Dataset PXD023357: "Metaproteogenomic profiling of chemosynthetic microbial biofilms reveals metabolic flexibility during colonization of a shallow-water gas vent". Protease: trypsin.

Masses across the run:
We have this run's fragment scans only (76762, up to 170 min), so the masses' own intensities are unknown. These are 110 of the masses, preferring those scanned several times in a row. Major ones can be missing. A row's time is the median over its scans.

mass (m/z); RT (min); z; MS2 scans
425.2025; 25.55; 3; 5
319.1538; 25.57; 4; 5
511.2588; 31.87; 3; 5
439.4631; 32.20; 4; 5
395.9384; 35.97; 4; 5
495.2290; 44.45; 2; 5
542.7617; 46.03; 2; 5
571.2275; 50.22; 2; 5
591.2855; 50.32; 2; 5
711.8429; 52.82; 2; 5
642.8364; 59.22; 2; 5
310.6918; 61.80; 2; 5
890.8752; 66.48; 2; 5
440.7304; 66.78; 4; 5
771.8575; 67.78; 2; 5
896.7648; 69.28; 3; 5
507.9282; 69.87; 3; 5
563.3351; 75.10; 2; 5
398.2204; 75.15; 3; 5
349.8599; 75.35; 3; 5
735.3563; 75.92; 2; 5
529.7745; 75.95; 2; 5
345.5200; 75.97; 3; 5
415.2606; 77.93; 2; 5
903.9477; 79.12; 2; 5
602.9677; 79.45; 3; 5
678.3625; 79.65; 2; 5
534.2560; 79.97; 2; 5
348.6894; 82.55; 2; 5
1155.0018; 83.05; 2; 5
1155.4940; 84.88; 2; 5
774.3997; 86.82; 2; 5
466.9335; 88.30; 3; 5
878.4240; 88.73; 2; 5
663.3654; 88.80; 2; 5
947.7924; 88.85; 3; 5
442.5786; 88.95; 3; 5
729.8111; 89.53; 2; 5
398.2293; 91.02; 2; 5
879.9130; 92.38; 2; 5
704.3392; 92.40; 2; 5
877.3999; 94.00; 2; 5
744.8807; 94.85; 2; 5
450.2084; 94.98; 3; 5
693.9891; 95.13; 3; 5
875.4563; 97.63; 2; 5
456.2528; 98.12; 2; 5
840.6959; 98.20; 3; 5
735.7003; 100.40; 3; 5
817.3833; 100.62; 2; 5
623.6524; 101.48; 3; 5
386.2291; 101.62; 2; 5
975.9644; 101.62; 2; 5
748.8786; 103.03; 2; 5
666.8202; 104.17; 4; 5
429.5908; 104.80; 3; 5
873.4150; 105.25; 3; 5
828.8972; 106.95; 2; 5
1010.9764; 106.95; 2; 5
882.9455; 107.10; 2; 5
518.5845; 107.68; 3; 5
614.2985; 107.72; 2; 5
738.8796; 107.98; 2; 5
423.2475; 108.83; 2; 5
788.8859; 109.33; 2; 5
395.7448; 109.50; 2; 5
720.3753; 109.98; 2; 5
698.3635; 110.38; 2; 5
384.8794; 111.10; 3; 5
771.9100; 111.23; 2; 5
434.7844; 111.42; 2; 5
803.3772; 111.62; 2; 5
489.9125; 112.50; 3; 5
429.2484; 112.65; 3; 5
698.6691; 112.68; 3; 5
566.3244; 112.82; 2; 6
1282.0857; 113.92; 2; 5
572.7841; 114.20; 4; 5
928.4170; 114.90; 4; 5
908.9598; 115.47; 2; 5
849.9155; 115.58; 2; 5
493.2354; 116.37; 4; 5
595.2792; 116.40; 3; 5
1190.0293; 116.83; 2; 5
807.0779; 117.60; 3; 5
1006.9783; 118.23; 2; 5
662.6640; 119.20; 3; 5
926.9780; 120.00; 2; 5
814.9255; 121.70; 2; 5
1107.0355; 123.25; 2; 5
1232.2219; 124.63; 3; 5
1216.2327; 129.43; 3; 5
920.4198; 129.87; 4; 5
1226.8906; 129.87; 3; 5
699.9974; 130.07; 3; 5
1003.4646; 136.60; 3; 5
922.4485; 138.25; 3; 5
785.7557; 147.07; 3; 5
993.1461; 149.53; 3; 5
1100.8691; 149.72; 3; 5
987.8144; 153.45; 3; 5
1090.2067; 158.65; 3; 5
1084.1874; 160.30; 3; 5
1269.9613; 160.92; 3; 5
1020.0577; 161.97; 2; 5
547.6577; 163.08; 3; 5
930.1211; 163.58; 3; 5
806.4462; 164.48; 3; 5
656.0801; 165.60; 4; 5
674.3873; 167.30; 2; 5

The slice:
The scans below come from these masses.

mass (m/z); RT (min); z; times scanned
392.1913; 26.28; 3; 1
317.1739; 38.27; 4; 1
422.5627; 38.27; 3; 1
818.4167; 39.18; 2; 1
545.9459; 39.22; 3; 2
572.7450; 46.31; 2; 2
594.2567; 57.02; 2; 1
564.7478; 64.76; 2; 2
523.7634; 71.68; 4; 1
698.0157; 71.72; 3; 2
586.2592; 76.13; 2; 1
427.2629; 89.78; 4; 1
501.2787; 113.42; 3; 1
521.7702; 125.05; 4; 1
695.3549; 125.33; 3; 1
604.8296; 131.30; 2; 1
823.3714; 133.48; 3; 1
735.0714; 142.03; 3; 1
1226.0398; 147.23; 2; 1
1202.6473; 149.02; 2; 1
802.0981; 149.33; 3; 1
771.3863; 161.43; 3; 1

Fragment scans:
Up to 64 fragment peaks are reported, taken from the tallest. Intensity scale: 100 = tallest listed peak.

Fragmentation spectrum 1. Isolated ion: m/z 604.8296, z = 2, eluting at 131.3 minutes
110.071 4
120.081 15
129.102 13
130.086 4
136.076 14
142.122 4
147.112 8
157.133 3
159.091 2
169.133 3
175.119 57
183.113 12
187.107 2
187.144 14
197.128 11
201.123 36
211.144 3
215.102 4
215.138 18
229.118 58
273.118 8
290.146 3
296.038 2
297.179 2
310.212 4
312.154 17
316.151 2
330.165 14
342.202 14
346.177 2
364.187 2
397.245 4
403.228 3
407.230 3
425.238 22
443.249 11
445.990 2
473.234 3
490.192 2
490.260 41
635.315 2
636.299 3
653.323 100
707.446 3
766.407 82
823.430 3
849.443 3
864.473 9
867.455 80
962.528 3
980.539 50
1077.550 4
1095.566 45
Ions assigned:
mz,ion
136.076,immonium Y
175.119,y(1)+
187.144,LT-CO internal
197.128,LT-H2O internal
201.123,a(2)+
215.138,LT internal
229.118,b(2)+
273.118,y(2)-NH3+
290.146,y(2)+
312.154,DLT-H2O internal
316.151,SLD internal
330.165,DLT internal
342.202,b(3)+
346.177,LYS-H2O internal
364.187,LYS internal
403.228,y(3)+
425.238,b(4)-H2O+
443.249,b(4)+
473.234,y(4)-NH3+
490.260,y(4)+
635.315,y(5)-H2O+
636.299,y(5)-NH3+
653.323,y(5)+
766.407,y(6)+
849.443,y(7)-H2O+
867.455,y(7)+
962.528,y(8)-H2O+
980.539,y(8)+
1077.550,y(9)-H2O+
1095.566,y(9)+
Proposed sequence: IDLTLYSLDR
Chance of being right: 99%

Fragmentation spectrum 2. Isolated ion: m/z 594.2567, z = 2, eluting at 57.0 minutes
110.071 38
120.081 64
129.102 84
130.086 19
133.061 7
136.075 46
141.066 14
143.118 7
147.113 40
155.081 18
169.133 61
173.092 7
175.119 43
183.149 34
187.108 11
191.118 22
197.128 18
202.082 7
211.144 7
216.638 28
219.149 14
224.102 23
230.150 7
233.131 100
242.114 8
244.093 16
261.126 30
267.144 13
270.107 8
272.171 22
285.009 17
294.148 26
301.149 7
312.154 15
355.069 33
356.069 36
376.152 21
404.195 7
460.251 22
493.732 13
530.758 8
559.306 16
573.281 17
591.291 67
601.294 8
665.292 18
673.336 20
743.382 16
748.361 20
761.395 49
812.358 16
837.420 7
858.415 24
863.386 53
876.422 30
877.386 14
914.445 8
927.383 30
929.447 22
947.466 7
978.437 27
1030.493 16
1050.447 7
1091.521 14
Ions assigned:
mz,ion
120.081,immonium F
129.102,y(1)-H2O+
130.086,y(1)-NH3+
147.113,y(1)+
197.128,b(2)-CH4SO+
230.150,y(2)-CH4SO+
233.131,a(2)+
261.126,b(2)+
294.148,y(2)+
312.154,b(3)-CH4SO+
376.152,b(3)+
404.195,y(3)-H2O+
601.294,y(5)-CH4SO+
665.292,y(5)+
748.361,y(6)-CH4SO+
812.358,y(6)+
863.386,y(7)-CH4SO+
927.383,y(7)+
Proposed sequence: M[Oxidation]LDFNEQM[Oxidation]K
Chance of being right: 99%

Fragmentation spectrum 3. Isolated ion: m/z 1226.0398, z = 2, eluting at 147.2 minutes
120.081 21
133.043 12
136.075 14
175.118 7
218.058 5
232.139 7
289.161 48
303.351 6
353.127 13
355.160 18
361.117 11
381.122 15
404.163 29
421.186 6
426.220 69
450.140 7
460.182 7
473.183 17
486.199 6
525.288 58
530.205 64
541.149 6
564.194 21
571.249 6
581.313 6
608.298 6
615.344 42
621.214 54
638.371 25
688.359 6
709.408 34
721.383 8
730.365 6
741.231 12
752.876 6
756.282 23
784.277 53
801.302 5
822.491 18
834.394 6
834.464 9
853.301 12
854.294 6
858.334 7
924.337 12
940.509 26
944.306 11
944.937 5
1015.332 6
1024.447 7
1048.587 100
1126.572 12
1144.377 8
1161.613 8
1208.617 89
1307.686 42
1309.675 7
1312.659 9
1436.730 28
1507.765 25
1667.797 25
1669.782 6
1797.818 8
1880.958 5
Ions assigned:
mz,ion
120.081,immonium F
133.043,immonium C(cam)
136.075,immonium Y
175.118,y(1)+
218.058,C[Carbamidomethyl]G internal
232.139,y(2)+
289.161,y(3)+
361.117,C[Carbamidomethyl]AE internal
381.122,C[Carbamidomethyl]GY internal
404.163,b(3)+
421.186,IFC[Carbamidomethyl] internal
426.220,y(4)+
460.182,C[Carbamidomethyl]AEV internal
486.199,EVC[Carbamidomethyl]P internal
525.288,y(5)+
541.149,C[Carbamidomethyl]GYC[Carbamidomethyl] internal
564.194,b(4)+
621.214,b(5)+
638.371,y(6)+
709.408,y(7)+
756.282,a(6)+
784.277,b(6)+
822.491,y(8)+
834.394,y(15)++
944.306,b(7)+
1048.587,y(10)+
1144.377,b(9)+
1208.617,y(11)+
1307.686,y(12)+
1436.730,y(13)+
1507.765,y(14)+
1667.797,y(15)+
Proposed sequence: C[Pyro-carbamidomethyl]IFC[Carbamidomethyl]GYC[Carbamidomethyl]AEVC[Carbamidomethyl]PELAIVHGGR
Chance of being right: 70%

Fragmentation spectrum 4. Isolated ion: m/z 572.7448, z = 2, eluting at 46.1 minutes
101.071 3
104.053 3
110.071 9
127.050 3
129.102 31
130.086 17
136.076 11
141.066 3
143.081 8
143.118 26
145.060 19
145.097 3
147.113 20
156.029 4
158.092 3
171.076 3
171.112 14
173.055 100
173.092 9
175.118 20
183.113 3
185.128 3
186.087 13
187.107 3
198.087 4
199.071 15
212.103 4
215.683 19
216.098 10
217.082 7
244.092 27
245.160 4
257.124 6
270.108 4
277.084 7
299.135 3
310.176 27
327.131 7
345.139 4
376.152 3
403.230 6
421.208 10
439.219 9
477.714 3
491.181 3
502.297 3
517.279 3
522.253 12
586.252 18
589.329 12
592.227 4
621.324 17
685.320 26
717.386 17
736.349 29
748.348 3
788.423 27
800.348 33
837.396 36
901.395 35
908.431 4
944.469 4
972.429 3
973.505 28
Ions assigned:
mz,ion
104.053,immonium M
129.102,y(1)-H2O+
130.086,y(1)-NH3+
136.076,immonium Y
145.060,a(2)+
145.097,AT-CO internal
147.113,y(1)+
173.055,b(2)+
173.092,AT internal
199.071,TD-H2O internal
216.098,a(3)+
217.082,TD internal
244.092,b(3)+
277.084,M[Oxidation]E internal
310.176,y(2)+
327.131,b(4)-H2O+
345.139,b(4)+
376.152,VM[Oxidation]E internal
421.208,y(3)-H2O+
439.219,y(3)+
477.714,y(8)-H2O++
491.181,DVM[Oxidation]E internal
522.253,y(4)-CH4SO+
586.252,y(4)+
621.324,y(5)-CH4SO+
685.320,y(5)+
736.349,y(6)-CH4SO+
800.348,y(6)+
837.396,y(7)-CH4SO+
901.395,y(7)+
908.431,y(8)-CH4SO+
972.429,y(8)+
Proposed sequence: DGATDVM[Oxidation]EYK
Chance of being right: 99%

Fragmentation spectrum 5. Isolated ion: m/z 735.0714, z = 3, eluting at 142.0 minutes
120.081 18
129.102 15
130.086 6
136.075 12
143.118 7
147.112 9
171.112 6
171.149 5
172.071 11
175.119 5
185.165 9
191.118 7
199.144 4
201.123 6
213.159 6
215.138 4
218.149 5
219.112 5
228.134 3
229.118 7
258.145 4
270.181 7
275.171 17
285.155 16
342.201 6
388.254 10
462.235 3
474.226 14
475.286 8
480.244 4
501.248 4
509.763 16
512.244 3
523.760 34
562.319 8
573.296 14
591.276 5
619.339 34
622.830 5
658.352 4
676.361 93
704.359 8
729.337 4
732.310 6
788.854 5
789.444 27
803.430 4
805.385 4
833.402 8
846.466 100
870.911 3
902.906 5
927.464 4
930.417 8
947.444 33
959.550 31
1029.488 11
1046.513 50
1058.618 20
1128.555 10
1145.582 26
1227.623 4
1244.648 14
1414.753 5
Ions assigned: none
Proposed sequence: unidentified

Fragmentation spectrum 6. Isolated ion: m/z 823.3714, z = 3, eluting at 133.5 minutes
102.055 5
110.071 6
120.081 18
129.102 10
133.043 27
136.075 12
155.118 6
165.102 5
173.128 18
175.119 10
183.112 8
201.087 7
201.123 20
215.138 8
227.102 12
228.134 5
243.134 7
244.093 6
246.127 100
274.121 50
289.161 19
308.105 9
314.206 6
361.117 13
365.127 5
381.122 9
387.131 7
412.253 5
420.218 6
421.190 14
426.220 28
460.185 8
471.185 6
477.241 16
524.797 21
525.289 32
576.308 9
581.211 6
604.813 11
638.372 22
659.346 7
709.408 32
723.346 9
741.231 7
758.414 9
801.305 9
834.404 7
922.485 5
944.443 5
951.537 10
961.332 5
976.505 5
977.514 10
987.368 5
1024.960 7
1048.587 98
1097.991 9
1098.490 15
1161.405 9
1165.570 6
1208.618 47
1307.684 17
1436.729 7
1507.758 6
Ions assigned:
mz,ion
102.055,immonium E
110.071,immonium H
120.081,immonium F
133.043,a(1)+
136.075,immonium Y
175.119,y(1)+
201.087,AE internal
215.138,EL-CO internal
227.102,PE internal
243.134,EL internal
246.127,a(2)+
274.121,b(2)+
289.161,y(3)+
308.105,FC[Carbamidomethyl] internal
361.117,C[Carbamidomethyl]AE internal
365.127,FC[Carbamidomethyl]G internal
381.122,C[Carbamidomethyl]GY internal
387.131,C[Carbamidomethyl]PE internal
421.190,b(3)+
426.220,y(4)+
460.185,C[Carbamidomethyl]AEV internal
524.797,y(10)++
525.289,y(5)+
604.813,y(11)++
638.372,y(6)+
709.408,y(7)+
801.305,b(6)+
834.404,y(15)++
944.443,y(17)++
951.537,y(9)+
961.332,b(7)+
1048.587,y(10)+
1097.991,y(19)++
1098.490,y(19)++ iso1
1161.405,b(9)+
1208.618,y(11)+
1307.684,y(12)+
1436.729,y(13)+
1507.758,y(14)+
Proposed sequence: C[Carbamidomethyl]IFC[Carbamidomethyl]GYC[Carbamidomethyl]AEVC[Carbamidomethyl]PELAIVHGGR
Chance of being right: 99%

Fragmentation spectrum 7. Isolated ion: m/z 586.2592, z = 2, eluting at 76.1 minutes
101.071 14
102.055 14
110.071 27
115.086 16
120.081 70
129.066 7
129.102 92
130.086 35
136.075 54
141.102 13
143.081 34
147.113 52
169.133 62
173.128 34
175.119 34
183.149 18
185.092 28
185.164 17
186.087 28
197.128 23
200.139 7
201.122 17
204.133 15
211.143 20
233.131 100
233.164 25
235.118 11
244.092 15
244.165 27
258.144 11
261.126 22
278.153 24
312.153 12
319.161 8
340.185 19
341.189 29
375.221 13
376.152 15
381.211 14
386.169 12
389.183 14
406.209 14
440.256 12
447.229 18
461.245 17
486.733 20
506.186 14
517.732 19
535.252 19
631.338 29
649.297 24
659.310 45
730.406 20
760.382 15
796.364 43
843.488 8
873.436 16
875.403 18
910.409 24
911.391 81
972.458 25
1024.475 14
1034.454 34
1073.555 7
Compared with scan 2, the neutral mass is about 16.00 Da lighter. The peaks in common include scan 2's b(2)+, b(3)+ and y(1)+. Shifted by that mass: scan 2's y(2)+ to 278.153, y(5)+ to 649.297, y(6)+ to 796.364, y(7)+ to 911.391.
Ions assigned:
mz,ion
101.071,immonium Q
102.055,immonium E
120.081,immonium F
129.102,y(1)-H2O+
130.086,y(1)-NH3+
147.113,y(1)+
197.128,b(2)-CH4SO+
233.131,a(2)+
261.126,b(2)+
278.153,y(2)+
312.153,b(3)-CH4SO+
376.152,b(3)+
389.183,y(3)-NH3+
406.209,y(3)+
506.186,DFNE internal
535.252,y(4)+
649.297,y(5)+
796.364,y(6)+
911.391,y(7)+
1024.475,y(8)+
Proposed sequence: M[Oxidation]LDFNEQMK
Chance of being right: 99%

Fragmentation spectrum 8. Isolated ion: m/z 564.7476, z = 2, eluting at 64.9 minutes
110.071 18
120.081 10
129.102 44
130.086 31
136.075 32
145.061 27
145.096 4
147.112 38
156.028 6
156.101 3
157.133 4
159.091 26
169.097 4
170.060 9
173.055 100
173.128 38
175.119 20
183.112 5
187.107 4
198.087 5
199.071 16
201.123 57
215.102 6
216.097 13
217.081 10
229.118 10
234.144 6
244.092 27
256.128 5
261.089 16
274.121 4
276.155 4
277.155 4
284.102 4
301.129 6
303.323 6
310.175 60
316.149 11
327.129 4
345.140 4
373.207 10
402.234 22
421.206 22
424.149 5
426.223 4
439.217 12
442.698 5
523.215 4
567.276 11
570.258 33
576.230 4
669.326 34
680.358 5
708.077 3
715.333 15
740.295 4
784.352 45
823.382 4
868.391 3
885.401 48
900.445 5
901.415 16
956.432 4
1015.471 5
Relative to scan 4, this peptide measures about 15.99 Da lighter. Shared peaks include that scan's b(2)+, b(3)+, b(4)+, y(1)+, y(2)+ and y(3)+. Shifted by that mass: scan 4's y(4)+ to 570.258, y(5)+ to 669.326, y(6)+ to 784.352, y(7)+ to 885.401, y(8)+ to 956.432.
Ions assigned:
mz,ion
129.102,y(1)-H2O+
130.086,y(1)-NH3+
136.075,immonium Y
145.061,a(2)+
147.112,y(1)+
173.055,b(2)+
187.107,DV-CO internal
199.071,TD-H2O internal
215.102,DV internal
216.097,a(3)+
217.081,TD internal
244.092,b(3)+
261.089,ME internal
310.175,y(2)+
316.149,TDV internal
327.129,b(4)-H2O+
345.140,b(4)+
421.206,y(3)-H2O+
439.217,y(3)+
570.258,y(4)+
669.326,y(5)+
784.352,y(6)+
885.401,y(7)+
956.432,y(8)+
Proposed sequence: DGATDVMEYK
Chance of being right: 99%

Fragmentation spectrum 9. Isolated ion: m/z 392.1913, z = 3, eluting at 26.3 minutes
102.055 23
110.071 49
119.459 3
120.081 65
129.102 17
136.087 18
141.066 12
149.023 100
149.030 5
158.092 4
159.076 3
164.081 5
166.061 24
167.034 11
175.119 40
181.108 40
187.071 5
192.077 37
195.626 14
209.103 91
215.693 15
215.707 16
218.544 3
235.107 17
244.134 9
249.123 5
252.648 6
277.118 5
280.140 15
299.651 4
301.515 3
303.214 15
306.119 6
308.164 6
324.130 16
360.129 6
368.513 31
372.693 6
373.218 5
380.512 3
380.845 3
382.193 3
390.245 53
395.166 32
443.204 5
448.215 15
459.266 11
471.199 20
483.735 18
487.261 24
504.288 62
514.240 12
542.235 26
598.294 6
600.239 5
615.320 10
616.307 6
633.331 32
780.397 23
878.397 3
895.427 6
Ions assigned:
mz,ion
102.055,immonium E
110.071,immonium H
120.081,immonium F
158.092,y(1)-NH3+
159.076,AD-CO internal
175.119,y(1)+
181.108,a(2)+
187.071,AD internal
195.626,y(3)++
209.103,b(2)+
244.134,y(4)-NH3++
249.123,FE-CO internal
252.648,y(4)++
277.118,FE internal
280.140,b(3)+
303.214,y(2)+
308.164,y(5)-H2O++
324.130,HAD internal
368.513,y(9)+++
373.218,y(3)-NH3+
382.193,y(6)-NH3++
390.245,y(3)+
395.166,b(4)+
448.215,y(7)++
471.199,HADF internal
483.735,y(8)++
487.261,y(4)-NH3+
504.288,y(4)+
514.240,a(5)+
542.235,b(5)+
615.320,y(5)-H2O+
616.307,y(5)-NH3+
633.331,y(5)+
780.397,y(6)+
878.397,y(7)-NH3+
895.427,y(7)+
Proposed sequence: AHADFENSKR
Chance of being right: 99%

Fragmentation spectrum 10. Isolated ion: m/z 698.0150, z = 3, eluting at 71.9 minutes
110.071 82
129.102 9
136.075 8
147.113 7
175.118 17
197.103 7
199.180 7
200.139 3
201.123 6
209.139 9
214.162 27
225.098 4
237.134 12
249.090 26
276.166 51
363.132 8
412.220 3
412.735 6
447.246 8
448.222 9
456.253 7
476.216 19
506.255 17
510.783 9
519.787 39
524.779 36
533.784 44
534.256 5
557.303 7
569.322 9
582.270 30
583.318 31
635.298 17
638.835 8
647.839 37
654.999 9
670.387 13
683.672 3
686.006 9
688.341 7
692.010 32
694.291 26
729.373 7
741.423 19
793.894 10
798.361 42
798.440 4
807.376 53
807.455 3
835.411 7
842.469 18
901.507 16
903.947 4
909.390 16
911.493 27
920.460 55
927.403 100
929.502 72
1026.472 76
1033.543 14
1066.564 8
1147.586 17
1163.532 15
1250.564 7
Ions assigned:
mz,ion
110.071,immonium H
136.075,immonium Y
175.118,y(1)+
197.103,SH-CO internal
209.139,HV-CO internal
225.098,SH internal
237.134,HV internal
276.166,y(2)+
412.735,b(8)-H2O++
456.253,b(4)+
506.255,y(4)+
524.779,b(10)-H2O++
533.784,b(10)++
557.303,b(5)+
582.270,y(9)++
583.318,b(11)++
635.298,y(5)+
638.835,b(12)-H2O++
647.839,b(12)++
654.999,y(17)+++
670.387,b(6)+
692.010,p-H2O+++
729.373,b(13)++
741.423,b(7)+
793.894,b(14)++
798.361,y(6)+
835.411,b(15)-H2O++
842.469,b(8)+
901.507,a(9)+
903.947,y(16)++
909.390,y(7)-H2O+
911.493,b(9)-H2O+
927.403,y(7)+
929.502,b(9)+
1026.472,y(8)+
1066.564,b(10)+
1163.532,y(9)+
1250.564,y(10)+
Proposed sequence: ERGITIATSHVEYETETR
Chance of being right: 98%

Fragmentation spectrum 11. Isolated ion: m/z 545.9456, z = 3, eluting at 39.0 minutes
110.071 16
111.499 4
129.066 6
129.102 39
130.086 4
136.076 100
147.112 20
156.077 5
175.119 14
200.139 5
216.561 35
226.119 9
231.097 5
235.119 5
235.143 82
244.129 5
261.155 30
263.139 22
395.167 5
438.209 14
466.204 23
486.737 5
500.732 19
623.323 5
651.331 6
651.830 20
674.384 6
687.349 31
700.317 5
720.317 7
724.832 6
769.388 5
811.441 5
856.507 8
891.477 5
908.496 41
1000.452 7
Ions assigned:
mz,ion
110.071,immonium H
129.066,AG internal
129.102,y(1)-H2O+
130.086,y(1)-NH3+
136.076,immonium Y
147.112,y(1)+
235.119,HP internal
235.143,a(2)+
244.129,y(2)-NH3+
261.155,y(2)+
263.139,b(2)+
395.167,GAEH internal
438.209,HTAQ internal
623.323,y(11)++
651.830,y(12)++
674.384,y(6)+
687.349,y(13)++
811.441,y(7)+
908.496,y(8)+
Proposed sequence: VYAGAEHPHTAQINK
Chance of being right: 99%

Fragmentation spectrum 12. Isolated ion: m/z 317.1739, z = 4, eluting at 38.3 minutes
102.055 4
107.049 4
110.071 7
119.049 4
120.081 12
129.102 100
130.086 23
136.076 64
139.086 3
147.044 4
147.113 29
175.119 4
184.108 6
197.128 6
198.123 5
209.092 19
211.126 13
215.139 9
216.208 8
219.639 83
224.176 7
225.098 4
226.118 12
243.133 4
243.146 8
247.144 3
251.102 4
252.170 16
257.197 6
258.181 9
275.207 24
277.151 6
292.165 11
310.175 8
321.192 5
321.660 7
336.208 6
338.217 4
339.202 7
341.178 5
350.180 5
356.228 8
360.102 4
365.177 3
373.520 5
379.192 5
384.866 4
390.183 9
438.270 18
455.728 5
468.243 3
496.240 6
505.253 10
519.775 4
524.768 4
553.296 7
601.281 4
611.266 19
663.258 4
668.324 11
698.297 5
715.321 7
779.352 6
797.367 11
Ions assigned:
mz,ion
102.055,immonium E
129.102,y(1)-H2O+
130.086,y(1)-NH3+
136.076,immonium Y
147.113,y(1)+
211.126,y(3)-NH3++
215.139,LE-CO internal
219.639,y(3)++
243.133,LE internal
243.146,NK internal
257.197,y(2)-H2O+
258.181,y(2)-NH3+
275.207,y(2)+
277.151,y(4)++
292.165,YK internal
338.217,b(3)-H2O+
339.202,b(3)-NH3+
356.228,b(3)+
360.102,EDD internal
384.866,y(9)+++
390.183,y(6)-H2O++
438.270,y(3)+
455.728,y(7)++
496.240,b(8)++
519.775,y(8)++
553.296,y(4)+
668.324,y(5)+
779.352,y(6)-H2O+
797.367,y(6)+
Proposed sequence: INKLEDDYKK
Chance of being right: 99%

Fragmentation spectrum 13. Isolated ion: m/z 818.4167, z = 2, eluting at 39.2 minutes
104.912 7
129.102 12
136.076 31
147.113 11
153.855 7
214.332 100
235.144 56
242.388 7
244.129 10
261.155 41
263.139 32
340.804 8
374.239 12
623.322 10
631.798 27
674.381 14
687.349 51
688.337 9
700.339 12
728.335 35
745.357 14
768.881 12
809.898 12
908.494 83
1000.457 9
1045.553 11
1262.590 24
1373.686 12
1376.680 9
The same neutral mass as scan 11, at another charge and at about the same time. Shared peaks include that scan's b(2)+, y(1)+, y(2)+, y(6)+, y(8)+, y(11)++ and y(13)++.
Ions assigned:
mz,ion
129.102,y(1)-H2O+
136.076,immonium Y
147.113,y(1)+
235.144,a(2)+
244.129,y(2)-NH3+
261.155,y(2)+
263.139,b(2)+
374.239,y(3)+
623.322,y(11)++
631.798,b(12)++
674.381,y(6)+
687.349,y(13)++
688.337,b(13)++
700.339,a(7)+
728.335,b(7)+
745.357,b(14)++
768.881,y(14)++
809.898,p-NH3++
908.494,y(8)+
1045.553,y(9)+
1262.590,b(12)+
1373.686,y(13)+
Proposed sequence: VYAGAEHPHTAQINK
Chance of being right: 99%

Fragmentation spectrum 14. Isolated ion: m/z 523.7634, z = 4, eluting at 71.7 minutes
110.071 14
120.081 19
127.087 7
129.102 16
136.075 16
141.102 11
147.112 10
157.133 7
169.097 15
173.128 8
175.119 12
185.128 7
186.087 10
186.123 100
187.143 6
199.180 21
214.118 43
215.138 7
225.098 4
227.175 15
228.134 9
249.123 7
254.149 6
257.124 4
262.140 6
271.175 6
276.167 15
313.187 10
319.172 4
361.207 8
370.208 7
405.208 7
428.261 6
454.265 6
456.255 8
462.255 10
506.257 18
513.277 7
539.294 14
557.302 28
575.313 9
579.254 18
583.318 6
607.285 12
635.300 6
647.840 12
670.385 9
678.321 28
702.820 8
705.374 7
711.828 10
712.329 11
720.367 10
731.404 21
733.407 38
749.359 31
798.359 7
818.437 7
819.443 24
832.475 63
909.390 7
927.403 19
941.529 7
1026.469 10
The same neutral mass as scan 10, in a different charge state and at about the same time. The peaks in common include that scan's b(12)++, y(1)+, y(2)+, y(4)+, y(5)+, y(6)+, y(7)+ and y(8)+.
Ions assigned:
mz,ion
110.071,immonium H
136.075,immonium Y
175.119,y(1)+
276.167,y(2)+
405.208,y(3)+
428.261,a(4)+
456.255,b(4)+
506.257,y(4)+
539.294,b(5)-H2O+
557.302,b(5)+
583.318,b(11)++
635.300,y(5)+
647.840,b(12)++
670.385,b(6)+
702.820,y(12)-H2O++
711.828,y(12)++
712.329,y(12)++ iso1
720.367,b(13)-H2O++
798.359,y(6)+
909.390,y(7)-H2O+
927.403,y(7)+
1026.469,y(8)+
Proposed sequence: ERGITIATSHVEYETETR
Chance of being right: 99%

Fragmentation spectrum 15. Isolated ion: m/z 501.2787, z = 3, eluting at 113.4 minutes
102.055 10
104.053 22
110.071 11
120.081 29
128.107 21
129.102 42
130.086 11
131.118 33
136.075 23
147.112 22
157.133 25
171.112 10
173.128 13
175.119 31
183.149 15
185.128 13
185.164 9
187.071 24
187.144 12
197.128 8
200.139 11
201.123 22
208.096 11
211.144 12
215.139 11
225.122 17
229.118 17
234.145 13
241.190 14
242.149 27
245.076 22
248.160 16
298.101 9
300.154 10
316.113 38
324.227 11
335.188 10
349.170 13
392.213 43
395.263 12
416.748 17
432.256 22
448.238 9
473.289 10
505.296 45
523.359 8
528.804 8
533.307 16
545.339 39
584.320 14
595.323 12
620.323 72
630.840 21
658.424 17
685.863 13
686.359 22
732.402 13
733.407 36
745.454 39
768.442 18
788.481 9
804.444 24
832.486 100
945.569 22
Ions assigned:
mz,ion
102.055,immonium E
175.119,y(1)+
225.122,b(2)-NH3+
242.149,b(2)+
298.101,ADE-H2O internal
316.113,ADE internal
416.748,y(7)++
432.256,y(3)+
473.289,y(8)++
528.804,y(9)-H2O++
545.339,y(4)+
595.323,y(10)++
630.840,y(11)++
658.424,y(5)+
685.863,y(12)-H2O++
686.359,y(12)-NH3++
745.454,y(6)+
832.486,y(7)+
945.569,y(8)+
Proposed sequence: LQADEISSIIKER
Chance of being right: 55%
Close rivals: IQADEISSIIKER, 45%

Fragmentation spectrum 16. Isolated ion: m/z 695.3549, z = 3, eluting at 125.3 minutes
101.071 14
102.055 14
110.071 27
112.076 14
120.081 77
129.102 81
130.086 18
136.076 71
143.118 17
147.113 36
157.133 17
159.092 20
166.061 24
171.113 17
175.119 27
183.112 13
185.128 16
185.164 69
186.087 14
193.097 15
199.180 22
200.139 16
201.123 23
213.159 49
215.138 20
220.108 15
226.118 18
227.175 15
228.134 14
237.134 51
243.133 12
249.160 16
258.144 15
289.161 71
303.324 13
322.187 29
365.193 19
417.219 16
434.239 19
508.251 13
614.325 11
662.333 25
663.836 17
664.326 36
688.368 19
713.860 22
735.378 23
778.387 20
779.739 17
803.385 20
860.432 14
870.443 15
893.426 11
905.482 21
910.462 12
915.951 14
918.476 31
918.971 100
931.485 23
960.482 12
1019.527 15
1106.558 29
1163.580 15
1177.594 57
Ions assigned:
mz,ion
101.071,immonium Q
102.055,immonium E
110.071,immonium H
120.081,immonium F
129.102,y(1)-H2O+
130.086,y(1)-NH3+
147.113,y(1)+
159.092,immonium W
237.134,b(2)+
258.144,y(2)-NH3+
365.193,b(3)+
662.333,y(16)+++
688.368,y(6)+
803.385,y(7)+
860.432,y(14)++
893.426,b(7)+
915.951,y(15)-NH3++
931.485,y(8)+
960.482,b(16)-H2O++
Proposed sequence: VHQWNLDFIKDNELGQK
Chance of being right: 99%

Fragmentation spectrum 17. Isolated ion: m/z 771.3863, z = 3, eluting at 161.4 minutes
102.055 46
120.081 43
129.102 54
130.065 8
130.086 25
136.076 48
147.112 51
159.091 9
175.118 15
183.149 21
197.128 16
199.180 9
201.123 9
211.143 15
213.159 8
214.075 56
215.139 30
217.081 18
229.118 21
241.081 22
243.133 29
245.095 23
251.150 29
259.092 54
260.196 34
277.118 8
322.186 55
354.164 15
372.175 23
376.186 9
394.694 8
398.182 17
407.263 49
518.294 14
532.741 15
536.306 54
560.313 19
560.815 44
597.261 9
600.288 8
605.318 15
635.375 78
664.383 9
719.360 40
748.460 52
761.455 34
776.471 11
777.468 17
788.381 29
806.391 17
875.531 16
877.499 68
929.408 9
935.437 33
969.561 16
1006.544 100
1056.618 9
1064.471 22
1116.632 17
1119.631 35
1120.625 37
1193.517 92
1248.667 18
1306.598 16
Ions assigned: none
Proposed sequence: none found

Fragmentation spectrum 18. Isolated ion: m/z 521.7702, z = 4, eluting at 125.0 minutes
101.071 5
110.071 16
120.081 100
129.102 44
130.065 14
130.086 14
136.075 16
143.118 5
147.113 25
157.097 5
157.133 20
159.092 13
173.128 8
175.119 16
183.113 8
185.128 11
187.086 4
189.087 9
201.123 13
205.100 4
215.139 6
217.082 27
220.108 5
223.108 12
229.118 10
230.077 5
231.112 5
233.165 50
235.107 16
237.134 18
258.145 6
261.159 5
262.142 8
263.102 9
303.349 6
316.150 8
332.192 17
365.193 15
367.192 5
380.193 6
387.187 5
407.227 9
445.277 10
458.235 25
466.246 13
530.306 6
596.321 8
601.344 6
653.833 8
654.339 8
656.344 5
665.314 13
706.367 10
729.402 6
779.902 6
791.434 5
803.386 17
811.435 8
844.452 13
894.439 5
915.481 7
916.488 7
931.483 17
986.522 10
Same neutral mass as scan 16, in a different charge state and at about the same time. Recurring here: scan 16's b(2)+, b(3)+, y(1)+, y(7)+ and y(8)+.
Ions assigned:
mz,ion
101.071,immonium Q
110.071,immonium H
120.081,immonium F
129.102,y(1)-H2O+
130.086,y(1)-NH3+
147.113,y(1)+
159.092,immonium W
237.134,b(2)+
258.145,y(2)-NH3+
332.192,y(3)+
365.193,b(3)+
445.277,y(4)+
466.246,y(8)++
596.321,y(10)++
653.833,y(11)++
654.339,y(11)++ iso1
665.314,b(5)+
803.386,y(7)+
931.483,y(8)+
Proposed sequence: VHQWNLDFIKDNELGQK
Chance of being right: 99%
Likely co-fragmented peptide: FVSEIAWQAHFVK (3+), giving y(4)+ 530.306, y(5)+ 601.344, y(6)+ 729.402, y(7)+ 915.481, y(8)+ 986.522

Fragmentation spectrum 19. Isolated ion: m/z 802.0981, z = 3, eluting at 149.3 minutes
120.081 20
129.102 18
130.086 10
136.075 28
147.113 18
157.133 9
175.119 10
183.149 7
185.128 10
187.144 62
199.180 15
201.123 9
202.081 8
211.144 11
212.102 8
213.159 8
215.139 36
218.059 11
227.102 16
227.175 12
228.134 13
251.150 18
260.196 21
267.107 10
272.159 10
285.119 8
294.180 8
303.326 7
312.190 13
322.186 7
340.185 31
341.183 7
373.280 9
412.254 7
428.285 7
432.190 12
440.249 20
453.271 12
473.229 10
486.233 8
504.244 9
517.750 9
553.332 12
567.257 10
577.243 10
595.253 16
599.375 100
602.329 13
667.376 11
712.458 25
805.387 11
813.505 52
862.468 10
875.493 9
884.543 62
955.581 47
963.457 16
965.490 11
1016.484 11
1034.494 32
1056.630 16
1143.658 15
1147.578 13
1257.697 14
Ions assigned:
mz,ion
129.102,y(1)-H2O+
130.086,y(1)-NH3+
136.075,immonium Y
147.113,y(1)+
157.133,AI-CO internal
183.149,PL-CO internal
185.128,AI internal
187.144,y(3)++
199.180,II-CO internal
202.081,NS internal
211.144,PL internal
215.139,b(2)+
218.059,GC[Carbamidomethyl] internal
227.102,PE internal
227.175,II internal
228.134,IN internal
260.196,y(2)+
272.159,b(3)+
294.180,PLT-H2O internal
312.190,PLT internal
340.185,LPE internal
373.280,y(3)+
432.190,b(4)+
440.249,PLTGA internal
453.271,LPEI internal
553.332,PLTGAI internal
567.257,a(5)+
577.243,b(5)-H2O+
595.253,b(5)+
599.375,y(5)+
712.458,y(6)+
805.387,b(7)+
813.505,y(7)+
884.543,y(8)+
955.581,y(9)+
963.457,b(9)+
1016.484,b(10)-H2O+
1034.494,b(10)+
1056.630,y(10)+
1143.658,y(11)+
1147.578,b(11)+
1257.697,y(12)+
Proposed sequence: TLGC[Carbamidomethyl]YPLTGAINSTAATLPEIIK
Chance of being right: 99%

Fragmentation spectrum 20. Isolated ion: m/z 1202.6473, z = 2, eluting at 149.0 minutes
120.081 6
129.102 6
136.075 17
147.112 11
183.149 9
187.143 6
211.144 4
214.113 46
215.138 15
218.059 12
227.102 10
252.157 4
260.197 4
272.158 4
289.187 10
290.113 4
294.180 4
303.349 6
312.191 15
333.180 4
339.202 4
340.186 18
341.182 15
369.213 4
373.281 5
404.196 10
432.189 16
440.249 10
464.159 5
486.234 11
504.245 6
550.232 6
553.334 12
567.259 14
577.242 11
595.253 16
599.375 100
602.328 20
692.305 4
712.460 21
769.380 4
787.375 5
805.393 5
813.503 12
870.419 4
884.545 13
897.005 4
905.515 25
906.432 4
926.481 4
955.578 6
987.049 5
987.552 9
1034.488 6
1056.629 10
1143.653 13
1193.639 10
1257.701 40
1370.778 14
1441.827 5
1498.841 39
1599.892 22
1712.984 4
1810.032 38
Same neutral mass as scan 19, at another charge and at about the same time. Shared peaks include that scan's y(5)+, y(6)+, y(7)+, y(8)+, y(9)+, y(10)+, y(11)+ and y(12)+.
Ions assigned:
mz,ion
129.102,y(1)-H2O+
136.075,immonium Y
147.112,y(1)+
183.149,PL-CO internal
187.143,a(2)+
211.144,PL internal
215.138,b(2)+
218.059,GC[Carbamidomethyl] internal
227.102,PE internal
260.197,y(2)+
272.158,b(3)+
294.180,PLT-H2O internal
312.191,PLT internal
340.186,LPE internal
369.213,PLTG internal
373.281,y(3)+
404.196,a(4)+
432.189,b(4)+
440.249,PLTGA internal
553.334,PLTGAI internal
567.259,a(5)+
577.242,b(5)-H2O+
595.253,b(5)+
599.375,y(5)+
692.305,b(6)+
712.460,y(6)+
787.375,b(7)-H2O+
805.393,b(7)+
813.503,y(7)+
884.545,y(8)+
897.005,y(18)-NH3++
905.515,y(18)++
906.432,b(8)+
955.578,y(9)+
987.049,y(19)++
987.552,y(19)++ iso1
1034.488,b(10)+
1056.629,y(10)+
1143.653,y(11)+
1193.639,p-H2O++
1257.701,y(12)+
1370.778,y(13)+
1441.827,y(14)+
1498.841,y(15)+
1599.892,y(16)+
1712.984,y(17)+
1810.032,y(18)+
Proposed sequence: TLGC[Carbamidomethyl]YPLTGAINSTAATLPEIIK
Chance of being right: 99%

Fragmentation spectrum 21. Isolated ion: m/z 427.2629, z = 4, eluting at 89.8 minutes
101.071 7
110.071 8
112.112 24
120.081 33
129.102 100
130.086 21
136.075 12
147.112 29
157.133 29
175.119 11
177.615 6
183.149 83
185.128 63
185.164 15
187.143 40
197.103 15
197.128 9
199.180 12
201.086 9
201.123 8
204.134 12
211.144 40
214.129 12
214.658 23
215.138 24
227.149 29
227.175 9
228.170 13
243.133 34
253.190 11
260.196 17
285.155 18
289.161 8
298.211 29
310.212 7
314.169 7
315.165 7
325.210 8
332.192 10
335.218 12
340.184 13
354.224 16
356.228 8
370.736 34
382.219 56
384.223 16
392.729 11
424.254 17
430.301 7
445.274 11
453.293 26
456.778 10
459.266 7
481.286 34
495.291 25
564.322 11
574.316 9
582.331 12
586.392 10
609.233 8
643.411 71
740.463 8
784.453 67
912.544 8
Ions assigned:
mz,ion
101.071,immonium Q
129.102,y(1)-H2O+
130.086,y(1)-NH3+
147.112,y(1)+
197.103,b(2)-NH3+
204.134,y(2)+
214.129,b(2)+
315.165,y(3)-NH3+
332.192,y(3)+
340.184,PLE internal
354.224,a(4)+
382.219,b(4)+
392.729,y(7)++
445.274,y(4)+
453.293,a(5)+
456.778,y(8)++
481.286,b(5)+
564.322,b(6)-H2O+
574.316,y(5)+
582.331,b(6)+
784.453,y(7)+
912.544,y(8)+
Proposed sequence: GRPAVTIVKPLEIQGK
Chance of being right: 99%

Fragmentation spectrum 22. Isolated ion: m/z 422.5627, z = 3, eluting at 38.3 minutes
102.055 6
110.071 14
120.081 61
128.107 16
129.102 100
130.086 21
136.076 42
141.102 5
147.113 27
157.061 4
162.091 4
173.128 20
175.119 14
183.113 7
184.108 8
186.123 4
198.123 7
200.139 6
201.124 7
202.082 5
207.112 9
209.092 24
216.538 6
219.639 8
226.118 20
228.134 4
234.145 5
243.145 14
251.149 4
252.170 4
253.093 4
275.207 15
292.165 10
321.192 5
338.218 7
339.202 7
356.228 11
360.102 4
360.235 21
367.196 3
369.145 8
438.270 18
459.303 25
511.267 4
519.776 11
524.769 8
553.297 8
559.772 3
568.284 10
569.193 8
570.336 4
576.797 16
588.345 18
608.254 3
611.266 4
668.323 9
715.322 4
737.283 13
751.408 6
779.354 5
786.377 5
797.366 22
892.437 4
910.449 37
Same neutral mass as scan 12, at another charge and at about the same time. Recurring here: that scan's y(1)+, y(2)+, y(3)+, y(3)++, y(4)+, y(5)+, y(6)+ and y(8)++.
Ions assigned:
mz,ion
102.055,immonium E
129.102,y(1)-H2O+
130.086,y(1)-NH3+
136.076,immonium Y
147.113,y(1)+
200.139,a(2)+
219.639,y(3)++
228.134,b(2)+
275.207,y(2)+
338.218,b(3)-H2O+
339.202,b(3)-NH3+
356.228,b(3)+
360.102,EDD internal
438.270,y(3)+
511.267,y(8)-NH3++
519.776,y(8)++
553.297,y(4)+
568.284,y(9)-NH3++
576.797,y(9)++
668.323,y(5)+
779.354,y(6)-H2O+
797.366,y(6)+
892.437,y(7)-H2O+
910.449,y(7)+
Proposed sequence: INKLEDDYKK
Chance of being right: 99%

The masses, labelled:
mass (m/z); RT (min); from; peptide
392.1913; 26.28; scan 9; AHADFENSKR
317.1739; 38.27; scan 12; INKLEDDYKK
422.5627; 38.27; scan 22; INKLEDDYKK
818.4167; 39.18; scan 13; VYAGAEHPHTAQINK
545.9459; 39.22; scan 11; VYAGAEHPHTAQINK
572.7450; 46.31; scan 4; DGATDVM[Oxidation]EYK
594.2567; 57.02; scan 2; M[Oxidation]LDFNEQM[Oxidation]K
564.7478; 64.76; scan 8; DGATDVMEYK
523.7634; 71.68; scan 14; ERGITIATSHVEYETETR
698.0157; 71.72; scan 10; ERGITIATSHVEYETETR
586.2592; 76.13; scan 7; M[Oxidation]LDFNEQMK
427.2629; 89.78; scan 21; GRPAVTIVKPLEIQGK
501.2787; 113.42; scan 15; LQADEISSIIKER (I or L uncertain)
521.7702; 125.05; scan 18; VHQWNLDFIKDNELGQK
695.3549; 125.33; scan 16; VHQWNLDFIKDNELGQK
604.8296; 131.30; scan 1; IDLTLYSLDR
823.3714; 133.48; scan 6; C[Carbamidomethyl]IFC[Carbamidomethyl]GYC[Carbamidomethyl]AEVC[Carbamidomethyl]PELAIVHGGR
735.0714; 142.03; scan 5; unknown
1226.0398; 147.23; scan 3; C[Pyro-carbamidomethyl]IFC[Carbamidomethyl]GYC[Carbamidomethyl]AEVC[Carbamidomethyl]PELAIVHGGR (uncertain)
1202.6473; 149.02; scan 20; TLGC[Carbamidomethyl]YPLTGAINSTAATLPEIIK
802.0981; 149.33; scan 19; TLGC[Carbamidomethyl]YPLTGAINSTAATLPEIIK
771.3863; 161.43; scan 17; unknown